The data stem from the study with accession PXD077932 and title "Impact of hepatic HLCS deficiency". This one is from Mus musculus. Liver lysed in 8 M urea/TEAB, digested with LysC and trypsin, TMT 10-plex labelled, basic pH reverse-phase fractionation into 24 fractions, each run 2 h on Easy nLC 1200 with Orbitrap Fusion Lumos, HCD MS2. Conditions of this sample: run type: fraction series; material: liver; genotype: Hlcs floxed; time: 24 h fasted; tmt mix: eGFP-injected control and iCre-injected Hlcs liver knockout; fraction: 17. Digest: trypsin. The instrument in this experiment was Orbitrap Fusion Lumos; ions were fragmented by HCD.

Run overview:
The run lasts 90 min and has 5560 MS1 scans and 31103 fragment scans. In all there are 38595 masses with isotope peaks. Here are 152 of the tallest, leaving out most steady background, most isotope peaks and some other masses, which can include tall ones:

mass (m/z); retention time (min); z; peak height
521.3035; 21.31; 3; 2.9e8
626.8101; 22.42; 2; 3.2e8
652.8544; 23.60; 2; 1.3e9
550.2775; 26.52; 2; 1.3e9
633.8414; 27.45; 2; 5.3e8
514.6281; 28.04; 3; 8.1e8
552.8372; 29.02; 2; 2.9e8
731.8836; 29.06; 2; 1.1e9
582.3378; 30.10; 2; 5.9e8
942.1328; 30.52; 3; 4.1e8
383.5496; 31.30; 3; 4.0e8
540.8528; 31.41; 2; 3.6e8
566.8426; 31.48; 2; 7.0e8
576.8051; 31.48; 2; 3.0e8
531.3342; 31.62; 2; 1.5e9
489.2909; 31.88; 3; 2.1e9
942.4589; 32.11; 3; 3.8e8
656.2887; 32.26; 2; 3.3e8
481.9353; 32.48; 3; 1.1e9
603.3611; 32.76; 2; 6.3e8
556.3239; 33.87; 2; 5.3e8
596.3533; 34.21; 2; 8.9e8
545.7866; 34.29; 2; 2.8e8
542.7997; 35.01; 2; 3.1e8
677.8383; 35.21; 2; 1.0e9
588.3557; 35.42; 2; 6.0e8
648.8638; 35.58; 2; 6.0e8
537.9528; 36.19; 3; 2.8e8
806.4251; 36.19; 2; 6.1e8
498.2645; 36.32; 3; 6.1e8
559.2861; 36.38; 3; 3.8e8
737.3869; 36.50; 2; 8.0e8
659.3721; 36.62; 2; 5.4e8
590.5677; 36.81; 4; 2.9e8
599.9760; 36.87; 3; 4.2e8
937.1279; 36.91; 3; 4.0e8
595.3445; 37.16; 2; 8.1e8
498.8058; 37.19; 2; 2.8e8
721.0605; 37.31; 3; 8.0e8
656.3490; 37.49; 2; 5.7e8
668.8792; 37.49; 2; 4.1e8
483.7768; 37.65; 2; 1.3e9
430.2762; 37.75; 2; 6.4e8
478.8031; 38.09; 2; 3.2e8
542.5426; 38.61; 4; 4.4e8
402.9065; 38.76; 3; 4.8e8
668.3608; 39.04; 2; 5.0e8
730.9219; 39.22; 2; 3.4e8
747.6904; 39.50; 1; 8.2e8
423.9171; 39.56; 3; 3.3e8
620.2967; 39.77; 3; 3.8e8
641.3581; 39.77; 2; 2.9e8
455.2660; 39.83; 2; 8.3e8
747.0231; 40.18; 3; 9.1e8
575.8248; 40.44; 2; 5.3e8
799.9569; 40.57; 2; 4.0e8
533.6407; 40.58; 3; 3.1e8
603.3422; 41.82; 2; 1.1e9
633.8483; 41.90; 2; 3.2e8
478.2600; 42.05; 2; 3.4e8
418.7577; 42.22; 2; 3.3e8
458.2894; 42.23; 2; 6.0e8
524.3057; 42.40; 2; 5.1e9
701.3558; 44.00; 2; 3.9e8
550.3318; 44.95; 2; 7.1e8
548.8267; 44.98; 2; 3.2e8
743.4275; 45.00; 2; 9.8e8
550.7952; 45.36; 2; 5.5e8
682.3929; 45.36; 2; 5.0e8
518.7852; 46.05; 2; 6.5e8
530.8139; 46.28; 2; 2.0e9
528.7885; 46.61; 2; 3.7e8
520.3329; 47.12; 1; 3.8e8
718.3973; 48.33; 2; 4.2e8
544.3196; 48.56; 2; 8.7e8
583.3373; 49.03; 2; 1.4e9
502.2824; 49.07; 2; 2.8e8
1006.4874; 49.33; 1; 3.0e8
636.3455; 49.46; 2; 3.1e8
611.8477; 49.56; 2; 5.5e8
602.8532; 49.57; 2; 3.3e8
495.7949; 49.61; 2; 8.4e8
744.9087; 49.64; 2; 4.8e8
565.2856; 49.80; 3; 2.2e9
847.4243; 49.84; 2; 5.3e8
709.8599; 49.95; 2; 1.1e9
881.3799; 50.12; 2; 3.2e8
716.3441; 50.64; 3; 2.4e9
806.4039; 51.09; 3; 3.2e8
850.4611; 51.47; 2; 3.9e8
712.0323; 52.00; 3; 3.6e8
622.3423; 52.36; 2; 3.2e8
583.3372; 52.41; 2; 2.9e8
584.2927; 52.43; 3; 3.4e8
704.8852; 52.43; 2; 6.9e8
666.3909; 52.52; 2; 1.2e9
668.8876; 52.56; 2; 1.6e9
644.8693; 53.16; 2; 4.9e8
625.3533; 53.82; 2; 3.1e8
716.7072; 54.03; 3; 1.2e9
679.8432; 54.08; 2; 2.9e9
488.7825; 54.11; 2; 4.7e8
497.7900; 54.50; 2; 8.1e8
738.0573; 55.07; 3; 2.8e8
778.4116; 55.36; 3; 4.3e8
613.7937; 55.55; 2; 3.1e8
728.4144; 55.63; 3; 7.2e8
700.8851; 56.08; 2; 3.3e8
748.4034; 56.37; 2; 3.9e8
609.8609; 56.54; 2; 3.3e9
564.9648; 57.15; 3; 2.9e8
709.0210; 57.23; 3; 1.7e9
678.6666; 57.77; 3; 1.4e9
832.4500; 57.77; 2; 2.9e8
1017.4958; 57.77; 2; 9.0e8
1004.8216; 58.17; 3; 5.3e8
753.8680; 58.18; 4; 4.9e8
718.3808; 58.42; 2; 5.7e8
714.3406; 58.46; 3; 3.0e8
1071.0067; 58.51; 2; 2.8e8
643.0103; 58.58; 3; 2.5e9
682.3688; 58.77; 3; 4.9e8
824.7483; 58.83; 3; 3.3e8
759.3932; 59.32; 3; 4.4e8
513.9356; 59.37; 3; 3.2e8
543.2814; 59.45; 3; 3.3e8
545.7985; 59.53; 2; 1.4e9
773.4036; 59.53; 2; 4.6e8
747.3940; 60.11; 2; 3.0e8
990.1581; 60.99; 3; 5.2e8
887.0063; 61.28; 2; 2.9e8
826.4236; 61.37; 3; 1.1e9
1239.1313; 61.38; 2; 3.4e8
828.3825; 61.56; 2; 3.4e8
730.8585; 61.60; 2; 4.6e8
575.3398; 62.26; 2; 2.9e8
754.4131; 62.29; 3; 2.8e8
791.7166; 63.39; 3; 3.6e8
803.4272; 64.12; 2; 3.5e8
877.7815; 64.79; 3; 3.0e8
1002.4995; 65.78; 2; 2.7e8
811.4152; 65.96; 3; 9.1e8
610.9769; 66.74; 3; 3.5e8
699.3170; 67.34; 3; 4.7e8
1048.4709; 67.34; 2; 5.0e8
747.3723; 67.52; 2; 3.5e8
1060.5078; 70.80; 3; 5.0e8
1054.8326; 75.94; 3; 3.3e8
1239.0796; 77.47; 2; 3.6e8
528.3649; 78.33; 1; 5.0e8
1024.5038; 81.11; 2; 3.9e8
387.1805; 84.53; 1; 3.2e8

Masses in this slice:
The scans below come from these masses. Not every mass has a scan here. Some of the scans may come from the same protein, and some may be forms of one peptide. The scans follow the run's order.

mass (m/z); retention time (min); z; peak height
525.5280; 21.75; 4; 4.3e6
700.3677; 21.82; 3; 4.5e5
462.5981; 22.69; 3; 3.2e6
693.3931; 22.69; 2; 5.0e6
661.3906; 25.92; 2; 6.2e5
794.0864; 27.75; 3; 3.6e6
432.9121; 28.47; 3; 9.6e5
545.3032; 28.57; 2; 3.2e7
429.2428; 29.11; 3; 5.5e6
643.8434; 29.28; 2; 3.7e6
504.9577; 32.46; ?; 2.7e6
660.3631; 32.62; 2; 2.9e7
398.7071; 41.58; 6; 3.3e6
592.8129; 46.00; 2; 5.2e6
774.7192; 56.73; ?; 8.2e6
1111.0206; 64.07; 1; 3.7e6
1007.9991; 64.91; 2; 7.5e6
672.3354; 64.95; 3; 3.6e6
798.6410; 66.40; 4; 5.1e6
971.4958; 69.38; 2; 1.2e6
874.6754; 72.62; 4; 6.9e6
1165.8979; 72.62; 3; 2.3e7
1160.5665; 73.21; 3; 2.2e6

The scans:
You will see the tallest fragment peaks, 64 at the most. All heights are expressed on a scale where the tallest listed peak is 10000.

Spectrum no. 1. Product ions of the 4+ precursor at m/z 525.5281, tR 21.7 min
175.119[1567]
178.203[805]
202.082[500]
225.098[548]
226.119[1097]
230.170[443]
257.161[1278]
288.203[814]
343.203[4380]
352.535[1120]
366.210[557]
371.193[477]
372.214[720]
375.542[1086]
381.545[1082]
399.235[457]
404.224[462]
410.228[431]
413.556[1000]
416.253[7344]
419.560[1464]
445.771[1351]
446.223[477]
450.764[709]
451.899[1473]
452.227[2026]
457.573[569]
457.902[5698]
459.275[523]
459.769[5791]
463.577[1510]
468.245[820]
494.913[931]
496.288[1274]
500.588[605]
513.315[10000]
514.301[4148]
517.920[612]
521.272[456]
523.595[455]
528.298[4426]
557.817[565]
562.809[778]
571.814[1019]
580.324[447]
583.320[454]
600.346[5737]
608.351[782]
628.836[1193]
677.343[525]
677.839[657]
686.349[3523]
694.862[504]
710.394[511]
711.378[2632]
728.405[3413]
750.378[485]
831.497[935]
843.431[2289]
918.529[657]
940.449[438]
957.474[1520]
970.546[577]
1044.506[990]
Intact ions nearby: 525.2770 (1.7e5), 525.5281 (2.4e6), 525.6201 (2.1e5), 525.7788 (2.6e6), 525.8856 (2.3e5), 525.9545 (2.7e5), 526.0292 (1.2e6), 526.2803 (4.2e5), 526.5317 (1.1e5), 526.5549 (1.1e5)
Peak assignments: y1 at 175.12; internal-SN at 202.08; internal-SH at 225.10; internal-PQ at 226.12; cleaved tag at 230.17; y4^2 at 257.16; y2 at 288.20; b5^3 at 352.54; b6^3 at 381.55; y3-NH3 at 399.24; b3^2 at 416.25; b7^3 at 419.56; b4-H2O^2 at 450.76; b8^3 at 457.90; b4^2 at 459.77; y4-NH3 at 496.29; b9^3 at 500.59; y4 at 513.32; prec-NH3^4 at 521.27; b5^2 at 528.30; b6-H2O^2 at 562.81; b6^2 at 571.81; y5-NH3 at 583.32; y5 at 600.35; b7^2 at 628.84; b8-H2O^2 at 677.34; b8-NH3^2 at 677.84; b8^2 at 686.35; y6-H2O at 710.39; y6-NH3 at 711.38; y6 at 728.41; b9^2 at 750.38; b3 at 831.50; y7 at 843.43; b4 at 918.53; y8-NH3 at 940.45; y8 at 957.47; y9 at 1044.51
ID: (tmt)-K(tmt)EDSHSNDQSPQIR, confident

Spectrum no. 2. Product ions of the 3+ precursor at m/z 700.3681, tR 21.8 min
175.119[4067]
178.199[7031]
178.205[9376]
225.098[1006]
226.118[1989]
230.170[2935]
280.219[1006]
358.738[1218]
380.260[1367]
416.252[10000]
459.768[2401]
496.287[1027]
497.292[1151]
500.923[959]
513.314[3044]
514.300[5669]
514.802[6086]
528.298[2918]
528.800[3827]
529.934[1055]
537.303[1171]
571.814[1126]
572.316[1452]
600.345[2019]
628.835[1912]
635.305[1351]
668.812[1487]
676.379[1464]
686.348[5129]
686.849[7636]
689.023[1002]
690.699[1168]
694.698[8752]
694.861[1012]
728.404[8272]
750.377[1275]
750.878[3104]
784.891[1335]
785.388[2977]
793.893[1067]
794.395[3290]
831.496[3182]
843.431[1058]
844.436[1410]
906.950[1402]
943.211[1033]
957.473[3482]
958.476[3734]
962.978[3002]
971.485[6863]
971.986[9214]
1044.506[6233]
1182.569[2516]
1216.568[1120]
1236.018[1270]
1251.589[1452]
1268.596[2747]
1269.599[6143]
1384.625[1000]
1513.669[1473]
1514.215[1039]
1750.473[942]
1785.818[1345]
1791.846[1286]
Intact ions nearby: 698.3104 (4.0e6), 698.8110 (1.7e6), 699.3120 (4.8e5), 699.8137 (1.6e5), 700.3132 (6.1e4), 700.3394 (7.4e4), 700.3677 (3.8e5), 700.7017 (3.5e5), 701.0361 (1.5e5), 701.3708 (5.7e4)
The same neutral mass as scan 1, in a different charge state and at about the same time. The peaks in common include that scan's b9^2, y1, y4, y5, y6, y7, y8 and y9.
Peak assignments: y1 at 175.12; internal-SH at 225.10; internal-PQ at 226.12; cleaved tag at 230.17; b2^2 at 358.74; b3^2 at 416.25; b4^2 at 459.77; y4-NH3 at 496.29; y4 at 513.31; b5^2 at 528.30; b5^2 isotope at 528.80; b6^2 at 571.81; b6^2 isotope at 572.32; y5 at 600.35; b7^2 at 628.84; b8^2 at 686.35; b8^2 isotope at 686.85; prec-NH3^3 at 694.70; y6 at 728.40; b9^2 at 750.38; b10-H2O^2 at 784.89; b10^2 at 793.89; b3 at 831.50; y7 at 843.43; y8 at 957.47; y8 isotope at 958.48; y9 at 1044.51; y11 at 1268.60
ID: (tmt)-K(tmt)EDSHSNDQSPQIR, confident

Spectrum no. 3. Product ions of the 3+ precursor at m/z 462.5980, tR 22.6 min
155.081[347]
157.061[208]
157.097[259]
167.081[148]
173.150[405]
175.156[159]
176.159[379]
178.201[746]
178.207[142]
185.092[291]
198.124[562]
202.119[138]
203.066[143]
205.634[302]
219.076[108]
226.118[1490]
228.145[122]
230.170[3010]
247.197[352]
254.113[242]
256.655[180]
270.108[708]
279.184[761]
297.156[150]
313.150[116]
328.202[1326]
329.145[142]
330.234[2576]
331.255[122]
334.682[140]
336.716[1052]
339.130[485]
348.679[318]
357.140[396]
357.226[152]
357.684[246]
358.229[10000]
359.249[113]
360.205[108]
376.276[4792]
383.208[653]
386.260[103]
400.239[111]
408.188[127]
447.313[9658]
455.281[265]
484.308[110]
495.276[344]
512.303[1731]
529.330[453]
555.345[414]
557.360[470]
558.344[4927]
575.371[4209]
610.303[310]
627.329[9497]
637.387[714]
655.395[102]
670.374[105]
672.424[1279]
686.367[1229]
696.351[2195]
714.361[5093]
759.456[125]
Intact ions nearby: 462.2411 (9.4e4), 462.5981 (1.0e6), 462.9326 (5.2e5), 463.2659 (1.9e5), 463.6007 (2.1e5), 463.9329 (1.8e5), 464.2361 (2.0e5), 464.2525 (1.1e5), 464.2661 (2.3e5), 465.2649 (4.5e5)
Peak assignments: internal-PG at 155.08; internal-SP-CO at 157.10; internal-SP-H2O at 167.08; internal-SP at 185.09; internal-PQ-CO at 198.12; internal-DS at 203.07; internal-PQ at 226.12; cleaved tag at 230.17; internal-PGD at 270.11; internal-PQA at 297.16; internal-SPQ at 313.15; y4-NH3^2 at 328.20; a1 at 330.23; y4^2 at 336.72; internal-PGDS at 357.14; b1 at 358.23; y1-NH3 at 359.25; y1 at 376.28; y2 at 447.31; b2 at 455.28; a3 at 484.31; b3-NH3 at 495.28; b3 at 512.30; y3-H2O at 557.36; y3-NH3 at 558.34; y3 at 575.37; b4-NH3 at 610.30; b4 at 627.33; y4-NH3 at 655.40; y4 at 672.42; a5 at 686.37; b5-H2O at 696.35; b5 at 714.36; y5 at 759.46
ID: (tmt)-QPGDSPQAK(tmt), confident

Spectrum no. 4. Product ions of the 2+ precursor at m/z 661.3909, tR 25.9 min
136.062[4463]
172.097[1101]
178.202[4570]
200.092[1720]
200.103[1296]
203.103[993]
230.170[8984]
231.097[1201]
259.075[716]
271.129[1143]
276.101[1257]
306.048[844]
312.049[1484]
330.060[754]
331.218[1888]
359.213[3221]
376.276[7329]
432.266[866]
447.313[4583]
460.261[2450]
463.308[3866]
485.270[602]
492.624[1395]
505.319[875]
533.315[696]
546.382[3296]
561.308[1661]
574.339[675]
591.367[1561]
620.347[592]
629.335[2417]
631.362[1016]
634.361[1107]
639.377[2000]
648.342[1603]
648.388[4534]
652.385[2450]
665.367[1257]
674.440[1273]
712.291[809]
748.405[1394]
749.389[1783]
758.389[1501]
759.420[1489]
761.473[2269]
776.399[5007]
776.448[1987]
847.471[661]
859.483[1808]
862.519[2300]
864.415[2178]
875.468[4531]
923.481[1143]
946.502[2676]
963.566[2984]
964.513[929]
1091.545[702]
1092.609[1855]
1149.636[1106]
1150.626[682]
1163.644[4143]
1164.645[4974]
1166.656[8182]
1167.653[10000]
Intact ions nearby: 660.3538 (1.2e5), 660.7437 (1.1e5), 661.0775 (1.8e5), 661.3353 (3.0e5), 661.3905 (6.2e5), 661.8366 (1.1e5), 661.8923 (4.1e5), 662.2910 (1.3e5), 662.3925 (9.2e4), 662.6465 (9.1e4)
Peak assignments: cleaved tag at 230.17; a1 at 331.22; b1 at 359.21; y1 at 376.28; a2 at 432.27; y2 at 447.31; b2 at 460.26; a3 at 533.32; y3 at 546.38; b3 at 561.31; a4 at 620.35; b4 at 648.34; prec-H2O^2 at 652.39; y4 at 674.44; a5 at 748.41; b5-H2O at 758.39; y5 at 761.47; b5 at 776.40; a6 at 847.47; y6 at 862.52; b6 at 875.47; b7 at 946.50; y7 at 963.57
ID: (tmt)-ETTSQVAK(tmt), confident

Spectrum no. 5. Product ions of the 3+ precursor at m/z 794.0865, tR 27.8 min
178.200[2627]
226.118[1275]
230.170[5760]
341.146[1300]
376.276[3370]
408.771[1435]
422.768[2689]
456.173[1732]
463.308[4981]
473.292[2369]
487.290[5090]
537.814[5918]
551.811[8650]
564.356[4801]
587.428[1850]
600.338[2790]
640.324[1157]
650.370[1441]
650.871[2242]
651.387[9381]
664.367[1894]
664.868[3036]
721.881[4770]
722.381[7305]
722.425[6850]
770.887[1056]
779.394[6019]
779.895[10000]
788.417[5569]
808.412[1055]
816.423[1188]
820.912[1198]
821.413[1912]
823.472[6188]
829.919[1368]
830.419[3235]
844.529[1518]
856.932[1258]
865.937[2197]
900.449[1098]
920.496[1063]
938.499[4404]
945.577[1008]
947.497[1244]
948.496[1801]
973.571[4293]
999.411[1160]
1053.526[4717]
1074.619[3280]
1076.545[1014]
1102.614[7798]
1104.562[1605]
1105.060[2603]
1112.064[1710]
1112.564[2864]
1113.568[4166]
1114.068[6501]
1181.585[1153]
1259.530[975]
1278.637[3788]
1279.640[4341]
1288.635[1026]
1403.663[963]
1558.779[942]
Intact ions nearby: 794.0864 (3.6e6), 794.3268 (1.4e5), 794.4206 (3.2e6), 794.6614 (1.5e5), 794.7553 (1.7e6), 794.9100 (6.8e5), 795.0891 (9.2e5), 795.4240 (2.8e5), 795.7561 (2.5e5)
Peak assignments: internal-PQ at 226.12; cleaved tag at 230.17; internal-PQD at 341.15; y1 at 376.28; b3^2 at 422.77; internal-PQDD at 456.17; y2 at 463.31; b4^2 at 487.29; b5^2 at 551.81; y3 at 564.36; b1 at 587.43; b6^2 at 600.34; y4 at 651.39; b7^2 at 664.37; b7^2 isotope at 664.87; b8^2 at 721.88; b8^2 isotope at 722.38; y5 at 722.43; b9-NH3^2 at 770.89; b9^2 at 779.39; b9^2 isotope at 779.90; prec-NH3^3 at 788.42; b10-H2O^2 at 820.91; b10-H2O^2 isotope at 821.41; y6 at 823.47; b10^2 at 829.92; b3 at 844.53; y7-H2O at 920.50; y7 at 938.50; a4 at 945.58; b4 at 973.57; y8 at 1053.53; a5 at 1074.62; b5 at 1102.61; y9 at 1181.59; y10 at 1278.64; y10 isotope at 1279.64
ID: (tmt)-K(tmt)QEEEPQDDTASTSK(tmt), confident

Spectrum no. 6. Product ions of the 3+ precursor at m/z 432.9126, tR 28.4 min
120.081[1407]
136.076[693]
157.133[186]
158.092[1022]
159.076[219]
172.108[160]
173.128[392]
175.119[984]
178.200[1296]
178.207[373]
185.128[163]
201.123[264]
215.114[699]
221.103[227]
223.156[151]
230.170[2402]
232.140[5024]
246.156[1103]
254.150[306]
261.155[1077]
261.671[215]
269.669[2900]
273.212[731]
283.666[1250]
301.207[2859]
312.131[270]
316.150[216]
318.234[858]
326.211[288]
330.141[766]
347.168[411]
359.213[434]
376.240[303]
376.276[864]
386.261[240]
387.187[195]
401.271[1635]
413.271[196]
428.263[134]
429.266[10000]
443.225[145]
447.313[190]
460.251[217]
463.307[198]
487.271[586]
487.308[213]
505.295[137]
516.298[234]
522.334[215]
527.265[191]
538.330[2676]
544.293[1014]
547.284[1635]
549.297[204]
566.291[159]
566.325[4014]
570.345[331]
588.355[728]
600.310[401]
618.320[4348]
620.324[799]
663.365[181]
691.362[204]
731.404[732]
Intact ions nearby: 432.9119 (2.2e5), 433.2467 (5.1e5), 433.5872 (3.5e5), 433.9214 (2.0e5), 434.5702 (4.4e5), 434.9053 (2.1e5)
Peak assignments: internal-IA-CO at 157.13; y1-NH3 at 158.09; internal-AS at 159.08; internal-SI-CO at 173.13; y1 at 175.12; internal-IA at 185.13; internal-SI at 201.12; y2-NH3 at 215.11; cleaved tag at 230.17; y2 at 232.14; a1 at 273.21; b3^2 at 283.67; b1 at 301.21; internal-SID at 316.15; y3-NH3 at 330.14; y3 at 347.17; internal-ASID at 387.19; a2 at 401.27; b2 at 429.27; y4-NH3 at 443.23; y4 at 460.25; a3 at 538.33; y5 at 547.28; b3-NH3 at 549.30; b3 at 566.33; y6-H2O at 600.31; y6 at 618.32; y7 at 731.40
ID: (tmt)-AQHIASIDGR, confident

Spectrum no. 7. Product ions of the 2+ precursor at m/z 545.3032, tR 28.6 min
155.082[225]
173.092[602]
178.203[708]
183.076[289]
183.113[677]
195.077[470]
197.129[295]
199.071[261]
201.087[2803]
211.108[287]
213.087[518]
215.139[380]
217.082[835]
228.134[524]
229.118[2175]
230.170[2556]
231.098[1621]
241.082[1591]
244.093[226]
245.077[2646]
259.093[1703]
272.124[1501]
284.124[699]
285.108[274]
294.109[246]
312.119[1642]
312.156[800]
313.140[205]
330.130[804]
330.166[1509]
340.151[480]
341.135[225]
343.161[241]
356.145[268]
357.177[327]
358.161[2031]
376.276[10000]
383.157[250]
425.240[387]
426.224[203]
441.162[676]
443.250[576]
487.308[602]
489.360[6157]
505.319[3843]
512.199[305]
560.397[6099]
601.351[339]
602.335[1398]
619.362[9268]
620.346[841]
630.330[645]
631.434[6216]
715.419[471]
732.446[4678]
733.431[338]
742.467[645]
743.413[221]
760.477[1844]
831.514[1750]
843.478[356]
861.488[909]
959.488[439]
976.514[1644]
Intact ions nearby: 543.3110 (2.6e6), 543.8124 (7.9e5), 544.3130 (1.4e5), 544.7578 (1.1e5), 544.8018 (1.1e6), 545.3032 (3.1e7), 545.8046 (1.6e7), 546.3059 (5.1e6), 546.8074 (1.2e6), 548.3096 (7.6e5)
Peak assignments: internal-EA-CO at 173.09; internal-EA-H2O at 183.08; internal-EA at 201.09; cleaved tag at 230.17; a2 at 231.10; b2-H2O at 241.08; b2 at 259.09; internal-AEA at 272.12; b3-H2O at 312.12; b3 at 330.13; internal-AEAA at 343.16; y1 at 376.28; b4-H2O at 441.16; y2 at 489.36; b5-H2O at 512.20; y3 at 560.40; y4 at 631.43; y5-H2O at 742.47; y5 at 760.48; y6 at 831.51
ID: EEAEAALK(tmt), confident

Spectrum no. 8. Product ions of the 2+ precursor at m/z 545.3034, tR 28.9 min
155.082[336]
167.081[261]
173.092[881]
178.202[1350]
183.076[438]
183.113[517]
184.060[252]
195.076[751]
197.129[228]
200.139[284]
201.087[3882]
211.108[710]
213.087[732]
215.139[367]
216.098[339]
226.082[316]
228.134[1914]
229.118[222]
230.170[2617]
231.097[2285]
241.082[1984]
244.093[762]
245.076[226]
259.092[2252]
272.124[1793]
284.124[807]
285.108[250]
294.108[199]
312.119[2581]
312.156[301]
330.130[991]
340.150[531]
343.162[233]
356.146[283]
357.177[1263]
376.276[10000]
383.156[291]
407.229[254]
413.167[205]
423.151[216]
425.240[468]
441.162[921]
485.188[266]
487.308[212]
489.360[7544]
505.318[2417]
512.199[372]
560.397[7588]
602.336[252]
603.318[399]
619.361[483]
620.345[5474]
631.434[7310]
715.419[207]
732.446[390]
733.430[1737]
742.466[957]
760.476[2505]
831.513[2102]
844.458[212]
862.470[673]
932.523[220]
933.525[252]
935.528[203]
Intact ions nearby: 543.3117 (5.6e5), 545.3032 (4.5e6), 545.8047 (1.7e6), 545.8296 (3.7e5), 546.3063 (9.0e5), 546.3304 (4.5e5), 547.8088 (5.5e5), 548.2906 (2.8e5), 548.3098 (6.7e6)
Same precursor as scan 7 and at about the same time. The peaks in common include that scan's b2, b3, y1, y2, y3, y4, y5 and y6.
Peak assignments: internal-EA-CO at 173.09; internal-EA-H2O at 183.08; internal-EA at 201.09; cleaved tag at 230.17; a2 at 231.10; b2-H2O at 241.08; b2 at 259.09; internal-AEA at 272.12; b3-H2O at 312.12; b3 at 330.13; internal-AEAA at 343.16; y1 at 376.28; b4-H2O at 441.16; y2 at 489.36; b5-H2O at 512.20; y3 at 560.40; y4 at 631.43; y5-H2O at 742.47; y5 at 760.48; y6 at 831.51
ID: EEAEAALK(tmt), confident

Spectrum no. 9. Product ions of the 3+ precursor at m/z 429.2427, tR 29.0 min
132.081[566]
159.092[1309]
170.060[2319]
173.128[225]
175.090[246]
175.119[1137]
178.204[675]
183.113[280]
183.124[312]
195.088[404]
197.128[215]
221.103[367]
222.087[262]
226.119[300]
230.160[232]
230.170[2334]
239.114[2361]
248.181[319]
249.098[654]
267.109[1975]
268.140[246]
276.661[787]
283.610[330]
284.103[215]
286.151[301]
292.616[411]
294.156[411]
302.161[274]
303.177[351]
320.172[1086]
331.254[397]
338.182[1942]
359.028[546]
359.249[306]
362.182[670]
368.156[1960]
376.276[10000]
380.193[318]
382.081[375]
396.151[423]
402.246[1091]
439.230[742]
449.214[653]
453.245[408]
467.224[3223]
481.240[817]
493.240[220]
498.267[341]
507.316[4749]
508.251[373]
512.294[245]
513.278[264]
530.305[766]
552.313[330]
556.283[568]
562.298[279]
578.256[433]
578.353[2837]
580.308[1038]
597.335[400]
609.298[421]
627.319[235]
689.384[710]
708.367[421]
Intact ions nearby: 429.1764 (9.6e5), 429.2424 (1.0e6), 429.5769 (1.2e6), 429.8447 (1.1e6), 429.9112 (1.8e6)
Peak assignments: a2 at 173.13; b2-H2O at 183.11; internal-TH-H2O at 221.10; cleaved tag at 230.17; internal-TH at 239.11; internal-HE-H2O at 249.10; internal-HE at 267.11; b3-H2O at 320.17; b3 at 338.18; y1-NH3 at 359.25; internal-HEL-H2O at 362.18; internal-THE at 368.16; y1 at 376.28; internal-HEL at 380.19; a4 at 439.23; b4-H2O at 449.21; b4 at 467.22; internal-THEL at 481.24; y2 at 507.32; internal-HELQ at 508.25; a5 at 552.31; b5-H2O at 562.30; y3 at 578.35; b5 at 580.31; y4-NH3 at 689.38; b6 at 708.37
ID: VTHELQAMK(tmt), confident

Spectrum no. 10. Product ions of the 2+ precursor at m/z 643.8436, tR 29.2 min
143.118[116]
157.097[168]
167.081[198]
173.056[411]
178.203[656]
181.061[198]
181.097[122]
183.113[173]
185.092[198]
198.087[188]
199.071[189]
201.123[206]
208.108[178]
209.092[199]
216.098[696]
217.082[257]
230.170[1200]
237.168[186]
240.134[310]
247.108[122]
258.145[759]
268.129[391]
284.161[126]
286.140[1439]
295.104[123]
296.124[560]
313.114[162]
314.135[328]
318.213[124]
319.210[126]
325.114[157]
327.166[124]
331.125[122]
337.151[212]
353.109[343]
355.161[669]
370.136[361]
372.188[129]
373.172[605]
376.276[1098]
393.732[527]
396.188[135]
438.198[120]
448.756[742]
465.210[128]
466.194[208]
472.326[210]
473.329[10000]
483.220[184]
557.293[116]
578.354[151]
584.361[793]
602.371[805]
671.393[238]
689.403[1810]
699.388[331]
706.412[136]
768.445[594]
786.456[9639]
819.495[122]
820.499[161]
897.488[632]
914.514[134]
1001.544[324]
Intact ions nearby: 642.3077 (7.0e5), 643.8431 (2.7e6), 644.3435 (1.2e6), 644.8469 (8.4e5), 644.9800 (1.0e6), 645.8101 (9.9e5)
Peak assignments: internal-PS-CO at 157.10; internal-PS-H2O at 167.08; b2 at 173.06; internal-LS-H2O at 183.11; internal-PS at 185.09; internal-SQ-H2O at 198.09; internal-SE-H2O at 199.07; internal-LS at 201.12; internal-SQ at 216.10; internal-SE at 217.08; cleaved tag at 230.17; a3 at 258.15; b3-H2O at 268.13; b3 at 286.14; internal-PSE-H2O at 296.12; internal-PSE at 314.14; b4-H2O at 355.16; b4 at 373.17; y1 at 376.28; y5^2 at 393.73; y6-H2O^2 at 448.76; y2 at 473.33; b5-H2O at 483.22; y3-H2O at 584.36; y3 at 602.37; y4-H2O at 671.39; y4 at 689.40; y5-H2O at 768.45; y5 at 786.46; y6-NH3 at 897.49; y6 at 914.51; y7 at 1001.54
ID: DGLSQPSEPK(tmt), confident

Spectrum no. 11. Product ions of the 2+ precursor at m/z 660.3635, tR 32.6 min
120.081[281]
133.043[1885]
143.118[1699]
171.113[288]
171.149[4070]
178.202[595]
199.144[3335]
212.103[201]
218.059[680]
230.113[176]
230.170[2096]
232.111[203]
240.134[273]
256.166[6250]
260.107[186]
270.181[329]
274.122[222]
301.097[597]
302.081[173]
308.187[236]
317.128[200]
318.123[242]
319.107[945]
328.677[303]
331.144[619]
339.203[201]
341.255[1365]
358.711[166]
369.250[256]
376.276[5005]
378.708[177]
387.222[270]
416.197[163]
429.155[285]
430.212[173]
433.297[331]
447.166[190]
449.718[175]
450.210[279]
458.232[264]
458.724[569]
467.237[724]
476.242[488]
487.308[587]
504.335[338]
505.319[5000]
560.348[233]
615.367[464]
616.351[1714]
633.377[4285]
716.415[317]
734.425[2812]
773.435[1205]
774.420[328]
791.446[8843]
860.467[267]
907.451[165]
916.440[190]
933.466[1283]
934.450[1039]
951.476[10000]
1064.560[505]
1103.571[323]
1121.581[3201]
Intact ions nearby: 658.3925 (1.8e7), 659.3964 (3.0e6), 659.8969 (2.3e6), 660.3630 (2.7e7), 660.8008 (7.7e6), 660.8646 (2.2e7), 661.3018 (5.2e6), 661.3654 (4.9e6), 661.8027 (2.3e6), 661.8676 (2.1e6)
Peak assignments: Imm-C(cam) at 133.04; internal-GI-CO at 143.12; internal-GI at 171.11; a2 at 171.15; b2 at 199.14; internal-TQ-H2O at 212.10; internal-C(cam)G at 218.06; internal-TQ at 230.11; cleaved tag at 230.17; b3 at 256.17; internal-VGI at 270.18; internal-IC(cam) at 274.12; internal-C(cam)GT-H2O at 301.10; internal-C(cam)GT at 319.11; internal-GIC(cam) at 331.14; a4 at 341.26; b4 at 369.25; y1 at 376.28; y5-H2O^2 at 387.22; internal-VGIC(cam) at 430.21; internal-C(cam)GTQ at 447.17; y6-H2O^2 at 467.24; y6^2 at 476.24; y2-H2O at 487.31; y2 at 505.32; y3-H2O at 615.37; y3-NH3 at 616.35; y3 at 633.38; y4-H2O at 716.42; y4 at 734.43; y5-H2O at 773.44; y5-NH3 at 774.42; y5 at 791.45; y6-H2O at 933.47; y6-NH3 at 934.45; y6 at 951.48; y7 at 1064.56; y8-H2O at 1103.57; y8 at 1121.58
ID: VVGIC(cam)GTQEK(tmt), confident

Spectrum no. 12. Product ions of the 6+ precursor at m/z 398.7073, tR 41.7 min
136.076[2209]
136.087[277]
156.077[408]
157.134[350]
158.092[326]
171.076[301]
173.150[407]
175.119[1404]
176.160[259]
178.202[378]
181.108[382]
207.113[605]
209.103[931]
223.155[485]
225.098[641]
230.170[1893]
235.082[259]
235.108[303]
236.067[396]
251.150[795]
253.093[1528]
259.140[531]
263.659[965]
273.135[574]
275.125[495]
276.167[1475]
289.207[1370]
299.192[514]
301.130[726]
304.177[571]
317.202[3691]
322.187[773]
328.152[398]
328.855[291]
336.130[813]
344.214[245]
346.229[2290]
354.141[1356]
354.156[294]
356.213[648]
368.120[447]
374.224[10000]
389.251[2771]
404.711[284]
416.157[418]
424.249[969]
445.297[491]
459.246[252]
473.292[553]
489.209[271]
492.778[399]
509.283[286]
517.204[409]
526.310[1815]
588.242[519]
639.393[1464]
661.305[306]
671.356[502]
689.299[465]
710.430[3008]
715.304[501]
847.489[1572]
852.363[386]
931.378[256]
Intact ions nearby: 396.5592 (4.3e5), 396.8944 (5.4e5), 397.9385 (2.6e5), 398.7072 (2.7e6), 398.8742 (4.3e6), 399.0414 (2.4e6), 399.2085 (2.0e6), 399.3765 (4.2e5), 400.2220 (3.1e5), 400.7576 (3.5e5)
Peak assignments: Imm-Y at 136.08; y1-NH3 at 158.09; y1 at 175.12; internal-HA-CO at 181.11; internal-YA-CO at 207.11; internal-HA at 209.10; internal-LH-CO at 223.16; internal-DH-CO at 225.10; cleaved tag at 230.17; internal-YA at 235.11; internal-LH at 251.15; internal-DH at 253.09; y2-NH3 at 259.14; y4^2 at 263.66; internal-HY-CO at 273.14; internal-HH at 275.13; y2 at 276.17; a1 at 289.21; internal-HY at 301.13; b1 at 317.20; internal-HAL at 322.19; y8^3 at 328.86; internal-TDH-H2O at 336.13; a2 at 346.23; internal-TDH at 354.14; b2-H2O at 356.21; internal-DDH at 368.12; b2 at 374.22; y3 at 389.25; b6-H2O^2 at 404.71; internal-DHY at 416.16; y7^2 at 424.25; a3 at 445.30; internal-HHAL at 459.25; b3 at 473.29; y8^2 at 492.78; y4-NH3 at 509.28; internal-TDHY at 517.20; y4 at 526.31; y5 at 639.39; b5-H2O at 671.36; y6 at 710.43; y7 at 847.49
ID: (tmt)-SGVTDHYALDDHHALHLTR, confident

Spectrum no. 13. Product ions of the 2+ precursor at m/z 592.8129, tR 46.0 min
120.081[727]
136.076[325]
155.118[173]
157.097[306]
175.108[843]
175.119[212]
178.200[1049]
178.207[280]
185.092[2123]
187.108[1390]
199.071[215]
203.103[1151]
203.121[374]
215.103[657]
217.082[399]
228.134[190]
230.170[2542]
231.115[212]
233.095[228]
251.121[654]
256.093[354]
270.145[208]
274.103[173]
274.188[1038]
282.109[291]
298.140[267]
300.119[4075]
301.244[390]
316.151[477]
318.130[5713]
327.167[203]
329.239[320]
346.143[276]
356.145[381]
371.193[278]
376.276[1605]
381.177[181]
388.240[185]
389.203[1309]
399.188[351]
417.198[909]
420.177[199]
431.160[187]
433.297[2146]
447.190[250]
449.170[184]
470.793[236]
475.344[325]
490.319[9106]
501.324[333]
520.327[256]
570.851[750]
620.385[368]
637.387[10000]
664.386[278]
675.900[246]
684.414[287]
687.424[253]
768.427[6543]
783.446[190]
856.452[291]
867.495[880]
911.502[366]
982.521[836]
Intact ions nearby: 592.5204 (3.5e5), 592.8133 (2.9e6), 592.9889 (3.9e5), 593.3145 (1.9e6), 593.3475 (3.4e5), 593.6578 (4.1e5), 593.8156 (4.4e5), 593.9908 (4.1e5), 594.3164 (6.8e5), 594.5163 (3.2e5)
Peak assignments: Imm-F at 120.08; a2 at 175.11; b2-H2O at 185.09; internal-DV-CO at 187.11; internal-TD-H2O at 199.07; b2 at 203.10; internal-VM-CO at 203.12; internal-DV at 215.10; internal-TD at 217.08; cleaved tag at 230.17; internal-VM at 231.12; internal-TDV-H2O at 298.14; b3-H2O at 300.12; internal-TDV at 316.15; b3 at 318.13; internal-DVM at 346.14; y1 at 376.28; a4 at 389.20; b4-H2O at 399.19; b4 at 417.20; y2 at 433.30; internal-TDVM at 447.19; y3 at 490.32; y4 at 637.39; y5 at 768.43; y6 at 867.50; y7 at 982.52
ID: TTDVMFGGK(tmt), confident

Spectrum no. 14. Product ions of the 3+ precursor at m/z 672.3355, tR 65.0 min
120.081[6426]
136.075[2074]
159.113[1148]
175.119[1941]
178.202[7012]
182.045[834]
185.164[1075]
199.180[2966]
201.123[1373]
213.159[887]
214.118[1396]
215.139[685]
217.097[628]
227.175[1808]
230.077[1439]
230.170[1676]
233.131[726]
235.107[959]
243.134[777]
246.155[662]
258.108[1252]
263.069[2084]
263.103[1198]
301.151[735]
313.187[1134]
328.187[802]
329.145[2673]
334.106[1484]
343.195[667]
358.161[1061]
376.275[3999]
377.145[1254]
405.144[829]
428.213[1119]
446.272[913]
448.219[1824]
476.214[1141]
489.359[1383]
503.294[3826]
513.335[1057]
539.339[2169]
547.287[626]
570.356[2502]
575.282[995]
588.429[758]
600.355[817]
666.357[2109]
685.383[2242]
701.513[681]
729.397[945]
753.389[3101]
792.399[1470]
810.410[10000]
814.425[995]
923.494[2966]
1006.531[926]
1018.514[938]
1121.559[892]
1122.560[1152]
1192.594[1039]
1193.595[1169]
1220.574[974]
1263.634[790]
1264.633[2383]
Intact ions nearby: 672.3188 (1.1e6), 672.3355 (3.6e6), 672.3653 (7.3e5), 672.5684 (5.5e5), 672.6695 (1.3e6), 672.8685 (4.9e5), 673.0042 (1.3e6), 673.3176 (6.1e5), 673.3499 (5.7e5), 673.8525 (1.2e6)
Peak assignments: Imm-F at 120.08; Imm-Y at 136.08; y1 at 175.12; internal-GGV at 214.12; internal-DGG at 230.08; a2 at 235.11; y2 at 246.16; internal-AAD at 258.11; b2 at 263.10; internal-GGVV at 313.19; internal-DGGV at 329.15; internal-ADM(ox) at 334.11; b4 at 377.15; internal-AADM(ox) at 405.14; y4 at 446.27; a5 at 448.22; b5 at 476.21; y5 at 503.29; a6 at 547.29; b6 at 575.28; y6 at 666.36; y7 at 753.39; y8-H2O at 792.40; y8 at 810.41; y9 at 923.49; y10-CH4SO at 1006.53; y11-CH4SO at 1121.56; y11-CH4SO isotope at 1122.56; y12-CH4SO at 1192.59; y12-CH4SO isotope at 1193.60; y13-CH4SO at 1263.63
ID: FDGGVVIAADM(ox)LGSYGSLAR, confident

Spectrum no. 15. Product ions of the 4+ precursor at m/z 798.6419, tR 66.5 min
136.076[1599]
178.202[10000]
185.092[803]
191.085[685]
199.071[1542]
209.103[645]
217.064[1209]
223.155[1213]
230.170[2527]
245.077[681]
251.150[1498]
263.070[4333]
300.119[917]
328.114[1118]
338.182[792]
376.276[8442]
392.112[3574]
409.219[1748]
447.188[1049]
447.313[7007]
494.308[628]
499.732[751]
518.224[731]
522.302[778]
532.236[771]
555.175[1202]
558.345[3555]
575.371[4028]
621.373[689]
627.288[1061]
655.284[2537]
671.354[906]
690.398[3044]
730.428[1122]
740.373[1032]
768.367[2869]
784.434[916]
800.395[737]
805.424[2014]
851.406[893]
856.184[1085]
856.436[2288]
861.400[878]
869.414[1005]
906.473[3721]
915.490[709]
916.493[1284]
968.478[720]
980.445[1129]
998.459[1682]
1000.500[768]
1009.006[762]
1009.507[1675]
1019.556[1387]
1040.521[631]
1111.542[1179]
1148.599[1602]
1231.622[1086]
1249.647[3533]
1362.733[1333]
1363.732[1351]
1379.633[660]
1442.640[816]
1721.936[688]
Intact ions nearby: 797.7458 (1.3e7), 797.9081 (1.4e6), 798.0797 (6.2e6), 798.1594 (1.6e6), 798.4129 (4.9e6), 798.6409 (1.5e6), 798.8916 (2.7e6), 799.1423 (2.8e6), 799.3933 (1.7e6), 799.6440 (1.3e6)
Peak assignments: Imm-Y at 136.08; internal-PS at 185.09; b2-CH4SO at 199.07; internal-AH at 209.10; internal-LH-CO at 223.16; cleaved tag at 230.17; internal-DE at 245.08; internal-LH at 251.15; b2 at 263.07; b3-CH4SO at 328.11; internal-SLH at 338.18; y1 at 376.28; b3 at 392.11; internal-ASLH at 409.22; internal-PSFD at 447.19; y2 at 447.31; internal-PSFDA at 518.22; b4 at 555.18; y3-NH3 at 558.35; y3 at 575.37; internal-PSFDAH at 655.28; y4 at 690.40; y5 at 805.42; b8-CH4SO at 861.40; y6 at 906.47; b9-CH4SO at 998.46; y16-NH3^2 at 1000.50; y16^2 at 1009.01; y16^2 isotope at 1009.51; y7 at 1019.56; b10-CH4SO at 1111.54; y8 at 1148.60; y9 at 1249.65; y10 at 1362.73; y10 isotope at 1363.73
ID: M(ox)DEYVASLHLPSFDAHLTELTDDQAK(tmt), confident

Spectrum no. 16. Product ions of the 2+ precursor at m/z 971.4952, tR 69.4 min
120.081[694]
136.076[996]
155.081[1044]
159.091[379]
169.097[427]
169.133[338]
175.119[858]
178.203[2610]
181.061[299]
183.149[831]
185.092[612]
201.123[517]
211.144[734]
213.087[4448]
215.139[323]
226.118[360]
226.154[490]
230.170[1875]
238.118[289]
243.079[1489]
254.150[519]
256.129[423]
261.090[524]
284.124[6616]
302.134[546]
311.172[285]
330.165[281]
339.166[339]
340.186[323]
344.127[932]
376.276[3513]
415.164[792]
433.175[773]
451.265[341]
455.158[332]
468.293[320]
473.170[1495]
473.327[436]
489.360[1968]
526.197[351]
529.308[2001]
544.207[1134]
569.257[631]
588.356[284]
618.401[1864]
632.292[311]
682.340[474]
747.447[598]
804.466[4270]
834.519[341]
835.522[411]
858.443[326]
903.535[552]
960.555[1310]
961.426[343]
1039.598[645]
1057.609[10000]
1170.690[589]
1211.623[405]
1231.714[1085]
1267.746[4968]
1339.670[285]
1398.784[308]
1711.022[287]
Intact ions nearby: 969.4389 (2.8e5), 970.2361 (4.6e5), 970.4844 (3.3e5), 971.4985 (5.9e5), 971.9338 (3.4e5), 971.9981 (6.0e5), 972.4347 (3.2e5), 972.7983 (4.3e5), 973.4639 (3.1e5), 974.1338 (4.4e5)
Peak assignments: internal-PG at 155.08; internal-PL-CO at 183.15; internal-PD-CO at 185.09; internal-PL at 211.14; internal-PD at 213.09; cleaved tag at 230.17; b2-H2O at 243.08; internal-PGV at 254.15; b2 at 261.09; internal-PDA at 284.12; internal-PGVG at 311.17; internal-MPD at 344.13; y1 at 376.28; internal-MPDA at 415.16; b4-H2O at 455.16; b4 at 473.17; y2 at 489.36; b5-H2O at 526.20; y8^2 at 529.31; b5 at 544.21; internal-PGVGEE at 569.26; y3 at 618.40; y4 at 747.45; y5 at 804.47; y6 at 903.54; y7 at 960.56; y8-H2O at 1039.60; y8 at 1057.61; y9 at 1170.69; y10 at 1267.75; y11 at 1398.78
ID: (ac)-SMPDAMPLPGVGEELK(tmt), confident

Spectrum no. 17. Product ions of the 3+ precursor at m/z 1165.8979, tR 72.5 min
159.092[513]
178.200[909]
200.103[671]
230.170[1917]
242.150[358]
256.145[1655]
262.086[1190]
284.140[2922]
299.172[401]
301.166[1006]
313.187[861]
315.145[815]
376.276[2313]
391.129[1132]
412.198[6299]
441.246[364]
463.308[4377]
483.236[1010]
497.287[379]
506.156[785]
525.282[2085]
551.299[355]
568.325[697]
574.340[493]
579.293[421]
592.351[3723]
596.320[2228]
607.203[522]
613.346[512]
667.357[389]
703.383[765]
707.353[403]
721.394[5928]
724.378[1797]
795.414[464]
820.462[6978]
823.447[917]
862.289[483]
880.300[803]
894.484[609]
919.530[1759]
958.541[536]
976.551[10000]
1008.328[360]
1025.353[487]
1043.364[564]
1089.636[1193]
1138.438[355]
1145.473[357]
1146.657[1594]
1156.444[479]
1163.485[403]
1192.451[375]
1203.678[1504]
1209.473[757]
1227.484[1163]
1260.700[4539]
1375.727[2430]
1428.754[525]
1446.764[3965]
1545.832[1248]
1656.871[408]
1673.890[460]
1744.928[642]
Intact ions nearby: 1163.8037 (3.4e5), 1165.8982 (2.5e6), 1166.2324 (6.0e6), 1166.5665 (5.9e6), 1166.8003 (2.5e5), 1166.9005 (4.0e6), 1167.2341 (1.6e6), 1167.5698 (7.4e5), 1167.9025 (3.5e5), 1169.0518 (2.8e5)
Peak assignments: Imm-W at 159.09; internal-AQ at 200.10; cleaved tag at 230.17; internal-QL at 242.15; internal-PW-CO at 256.15; b2 at 262.09; internal-PW at 284.14; internal-AQV at 299.17; internal-QLA at 313.19; internal-WQ at 315.15; y1 at 376.28; b3 at 391.13; internal-PWQ at 412.20; internal-QLAQ at 441.25; y2 at 463.31; internal-APWQ at 483.24; b4 at 506.16; internal-PWQL at 525.28; y3-H2O at 574.34; y3 at 592.35; internal-PWQLA at 596.32; b5 at 607.20; y4-H2O at 703.38; y4 at 721.39; internal-PWQLAQ at 724.38; y5 at 820.46; b8-H2O at 862.29; b8 at 880.30; y6 at 919.53; y7-H2O at 958.54; y7 at 976.55; b9-H2O at 1025.35; b9 at 1043.36; y8 at 1089.64; b10-H2O at 1138.44; y9 at 1146.66; b10 at 1156.44; b11-CH4SO at 1163.49; y10 at 1203.68; b11-H2O at 1209.47; b11 at 1227.48; y11 at 1260.70; y12 at 1375.73; y13-H2O at 1428.75; y13 at 1446.76; y14 at 1545.83; y15-NH3 at 1656.87; y15 at 1673.89; y16 at 1744.93
ID: M(ox)NEDTGTDYLAPWQLAQVADGGGIGVVEESK(tmt), confident

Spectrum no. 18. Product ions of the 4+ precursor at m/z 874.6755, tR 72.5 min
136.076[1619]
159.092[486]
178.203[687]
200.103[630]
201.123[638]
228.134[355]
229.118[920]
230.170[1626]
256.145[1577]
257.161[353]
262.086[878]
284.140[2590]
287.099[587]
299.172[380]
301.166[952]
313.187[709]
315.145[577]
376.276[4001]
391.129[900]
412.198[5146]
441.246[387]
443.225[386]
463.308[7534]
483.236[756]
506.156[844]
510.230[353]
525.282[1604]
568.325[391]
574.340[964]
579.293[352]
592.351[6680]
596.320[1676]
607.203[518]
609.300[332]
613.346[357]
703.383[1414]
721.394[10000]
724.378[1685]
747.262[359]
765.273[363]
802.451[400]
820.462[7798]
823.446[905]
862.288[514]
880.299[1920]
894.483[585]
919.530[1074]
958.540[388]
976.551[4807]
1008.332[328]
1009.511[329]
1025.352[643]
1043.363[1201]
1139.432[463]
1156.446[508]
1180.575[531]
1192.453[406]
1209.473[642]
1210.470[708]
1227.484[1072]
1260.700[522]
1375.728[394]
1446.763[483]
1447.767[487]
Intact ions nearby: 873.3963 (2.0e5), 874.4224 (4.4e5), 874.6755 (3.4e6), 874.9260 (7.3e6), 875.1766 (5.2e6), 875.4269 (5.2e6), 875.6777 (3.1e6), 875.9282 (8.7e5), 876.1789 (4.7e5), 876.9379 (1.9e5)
The same neutral mass as scan 17, in a different charge state and at about the same time. Shared peaks include scan 17's y3, y4, y5, y6, y7, y11, y12 and y13.
Peak assignments: Imm-Y at 136.08; Imm-W at 159.09; internal-AQ at 200.10; internal-VE-CO at 201.12; internal-QV at 228.13; internal-VE at 229.12; cleaved tag at 230.17; internal-PW-CO at 256.15; b2 at 262.09; internal-PW at 284.14; internal-DGGG at 287.10; internal-AQV at 299.17; internal-QLA at 313.19; internal-WQ at 315.15; y1 at 376.28; b3 at 391.13; internal-PWQ at 412.20; internal-QLAQ at 441.25; y2 at 463.31; internal-APWQ at 483.24; b4 at 506.16; internal-PWQL at 525.28; y3-H2O at 574.34; y3 at 592.35; internal-PWQLA at 596.32; b5 at 607.20; y4-H2O at 703.38; y4 at 721.39; internal-PWQLAQ at 724.38; b7-H2O at 747.26; b7 at 765.27; y5-H2O at 802.45; y5 at 820.46; b8-H2O at 862.29; b8 at 880.30; y6 at 919.53; y7-H2O at 958.54; y7 at 976.55; b9-H2O at 1025.35; b9 at 1043.36; b10 at 1156.45; b11-H2O at 1209.47; b11-H2O isotope at 1210.47; b11 at 1227.48; y11 at 1260.70; y12 at 1375.73; y13 at 1446.76; y13 isotope at 1447.77
ID: M(ox)NEDTGTDYLAPWQLAQVADGGGIGVVEESK(tmt), confident

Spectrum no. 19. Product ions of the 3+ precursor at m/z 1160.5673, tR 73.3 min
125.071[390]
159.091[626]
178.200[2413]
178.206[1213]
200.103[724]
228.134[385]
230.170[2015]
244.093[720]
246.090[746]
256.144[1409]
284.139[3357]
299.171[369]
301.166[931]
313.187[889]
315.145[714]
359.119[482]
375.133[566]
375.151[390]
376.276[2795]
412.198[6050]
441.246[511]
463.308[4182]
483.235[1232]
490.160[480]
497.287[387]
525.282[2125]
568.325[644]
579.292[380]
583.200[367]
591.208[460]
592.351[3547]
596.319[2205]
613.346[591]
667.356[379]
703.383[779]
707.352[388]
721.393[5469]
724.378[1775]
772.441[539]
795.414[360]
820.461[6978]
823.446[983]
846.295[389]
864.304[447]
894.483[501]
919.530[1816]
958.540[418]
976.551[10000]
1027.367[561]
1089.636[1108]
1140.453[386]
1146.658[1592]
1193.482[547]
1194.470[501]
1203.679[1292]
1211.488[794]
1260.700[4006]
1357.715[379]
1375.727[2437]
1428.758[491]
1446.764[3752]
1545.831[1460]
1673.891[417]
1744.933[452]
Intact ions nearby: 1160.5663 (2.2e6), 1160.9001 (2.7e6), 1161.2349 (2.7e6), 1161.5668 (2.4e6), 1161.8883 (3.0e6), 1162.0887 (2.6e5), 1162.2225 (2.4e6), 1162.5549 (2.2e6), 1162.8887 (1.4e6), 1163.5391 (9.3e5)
Relative to scan 17, this peptide measures about 15.99 Da lighter. The peaks in common include scan 17's y9, y10, y11, y12, y13, y14, y15 and y16. Moved by the same mass: scan 17's b2 to 246.09, b3 to 375.13, b4 to 490.16, b5 to 591.21, b8 to 864.30.
Peak assignments: Imm-W at 159.09; internal-AQ at 200.10; internal-QV at 228.13; cleaved tag at 230.17; internal-NE at 244.09; b2 at 246.09; internal-PW-CO at 256.14; internal-PW at 284.14; internal-AQV at 299.17; internal-QLA at 313.19; internal-WQ at 315.15; internal-NED at 359.12; b3 at 375.13; internal-DTGT at 375.15; y1 at 376.28; internal-PWQ at 412.20; internal-QLAQ at 441.25; y2 at 463.31; internal-APWQ at 483.24; b4 at 490.16; internal-PWQL at 525.28; b5 at 591.21; y3 at 592.35; internal-PWQLA at 596.32; y4-H2O at 703.38; y4 at 721.39; internal-PWQLAQ at 724.38; y5 at 820.46; b8-H2O at 846.30; b8 at 864.30; y6 at 919.53; y7-H2O at 958.54; y7 at 976.55; b9 at 1027.37; y8 at 1089.64; b10 at 1140.45; y9 at 1146.66; b11-H2O at 1193.48; b11-NH3 at 1194.47; y10 at 1203.68; b11 at 1211.49; y11 at 1260.70; y12-H2O at 1357.72; y12 at 1375.73; y13-H2O at 1428.76; y13 at 1446.76; y14 at 1545.83; y15 at 1673.89; y16 at 1744.93
ID: MNEDTGTDYLAPWQLAQVADGGGIGVVEESK(tmt), confident

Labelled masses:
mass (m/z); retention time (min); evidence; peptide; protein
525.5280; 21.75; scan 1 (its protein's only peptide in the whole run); (tmt)-K(tmt)EDSHSNDQSPQIR; Eml4 (rests on one peptide)
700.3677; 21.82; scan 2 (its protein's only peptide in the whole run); (tmt)-K(tmt)EDSHSNDQSPQIR; Eml4 (rests on one peptide)
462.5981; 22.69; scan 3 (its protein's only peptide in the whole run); (tmt)-QPGDSPQAK(tmt); Eps8l2 (rests on one peptide)
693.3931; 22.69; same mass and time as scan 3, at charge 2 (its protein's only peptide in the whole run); (tmt)-QPGDSPQAK(tmt); Eps8l2 (rests on one peptide)
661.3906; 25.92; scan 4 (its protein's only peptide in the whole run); (tmt)-ETTSQVAK(tmt); Rfxap (rests on one peptide)
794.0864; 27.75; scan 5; (tmt)-K(tmt)QEEEPQDDTASTSK(tmt); Ddx21
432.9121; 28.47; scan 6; (tmt)-AQHIASIDGR; Mtch2
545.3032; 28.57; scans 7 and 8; EEAEAALK(tmt); Rmdn3
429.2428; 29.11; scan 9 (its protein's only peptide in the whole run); VTHELQAMK(tmt); Psmc3 (rests on one peptide)
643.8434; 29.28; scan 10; DGLSQPSEPK(tmt); Ddx21
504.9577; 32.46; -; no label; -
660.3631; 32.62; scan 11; VVGIC(cam)GTQEK(tmt); Ptgr2
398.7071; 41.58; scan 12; (tmt)-SGVTDHYALDDHHALHLTR; Mccc2
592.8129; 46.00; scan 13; TTDVMFGGK(tmt); Ahcyl1
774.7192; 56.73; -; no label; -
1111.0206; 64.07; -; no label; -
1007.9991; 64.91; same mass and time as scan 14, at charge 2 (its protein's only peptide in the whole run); FDGGVVIAADM(ox)LGSYGSLAR; Psmb4 (rests on one peptide)
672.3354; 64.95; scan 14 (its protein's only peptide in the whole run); FDGGVVIAADM(ox)LGSYGSLAR; Psmb4 (rests on one peptide)
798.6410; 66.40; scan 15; M(ox)DEYVASLHLPSFDAHLTELTDDQAK(tmt); Ahcyl1
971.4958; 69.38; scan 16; (ac)-SMPDAMPLPGVGEELK(tmt); Ahcyl1
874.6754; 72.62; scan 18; M(ox)NEDTGTDYLAPWQLAQVADGGGIGVVEESK(tmt); Ptgr2
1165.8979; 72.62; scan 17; M(ox)NEDTGTDYLAPWQLAQVADGGGIGVVEESK(tmt); Ptgr2
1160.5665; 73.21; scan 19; MNEDTGTDYLAPWQLAQVADGGGIGVVEESK(tmt); Ptgr2

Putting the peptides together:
- Scans 5 and 10: 2 peptides of Nucleolar RNA helicase 2 (Ddx21, Q9JIK5). These scans cover residues 78-92 and 223-232 of its 851 residues.
- Scans 11, 17, 18 and 19: 2 peptides of Prostaglandin reductase 2 (Ptgr2, Q8VDQ1). These scans cover residues 56-86 and 183-192 of its 351 residues.
- Scans 13, 15 and 16: 3 peptides of S-adenosylhomocysteine hydrolase-like protein 1 (Ahcyl1, Q80SW1). These scans cover residues 2-17, 304-312 and 488-513 of its 530 residues.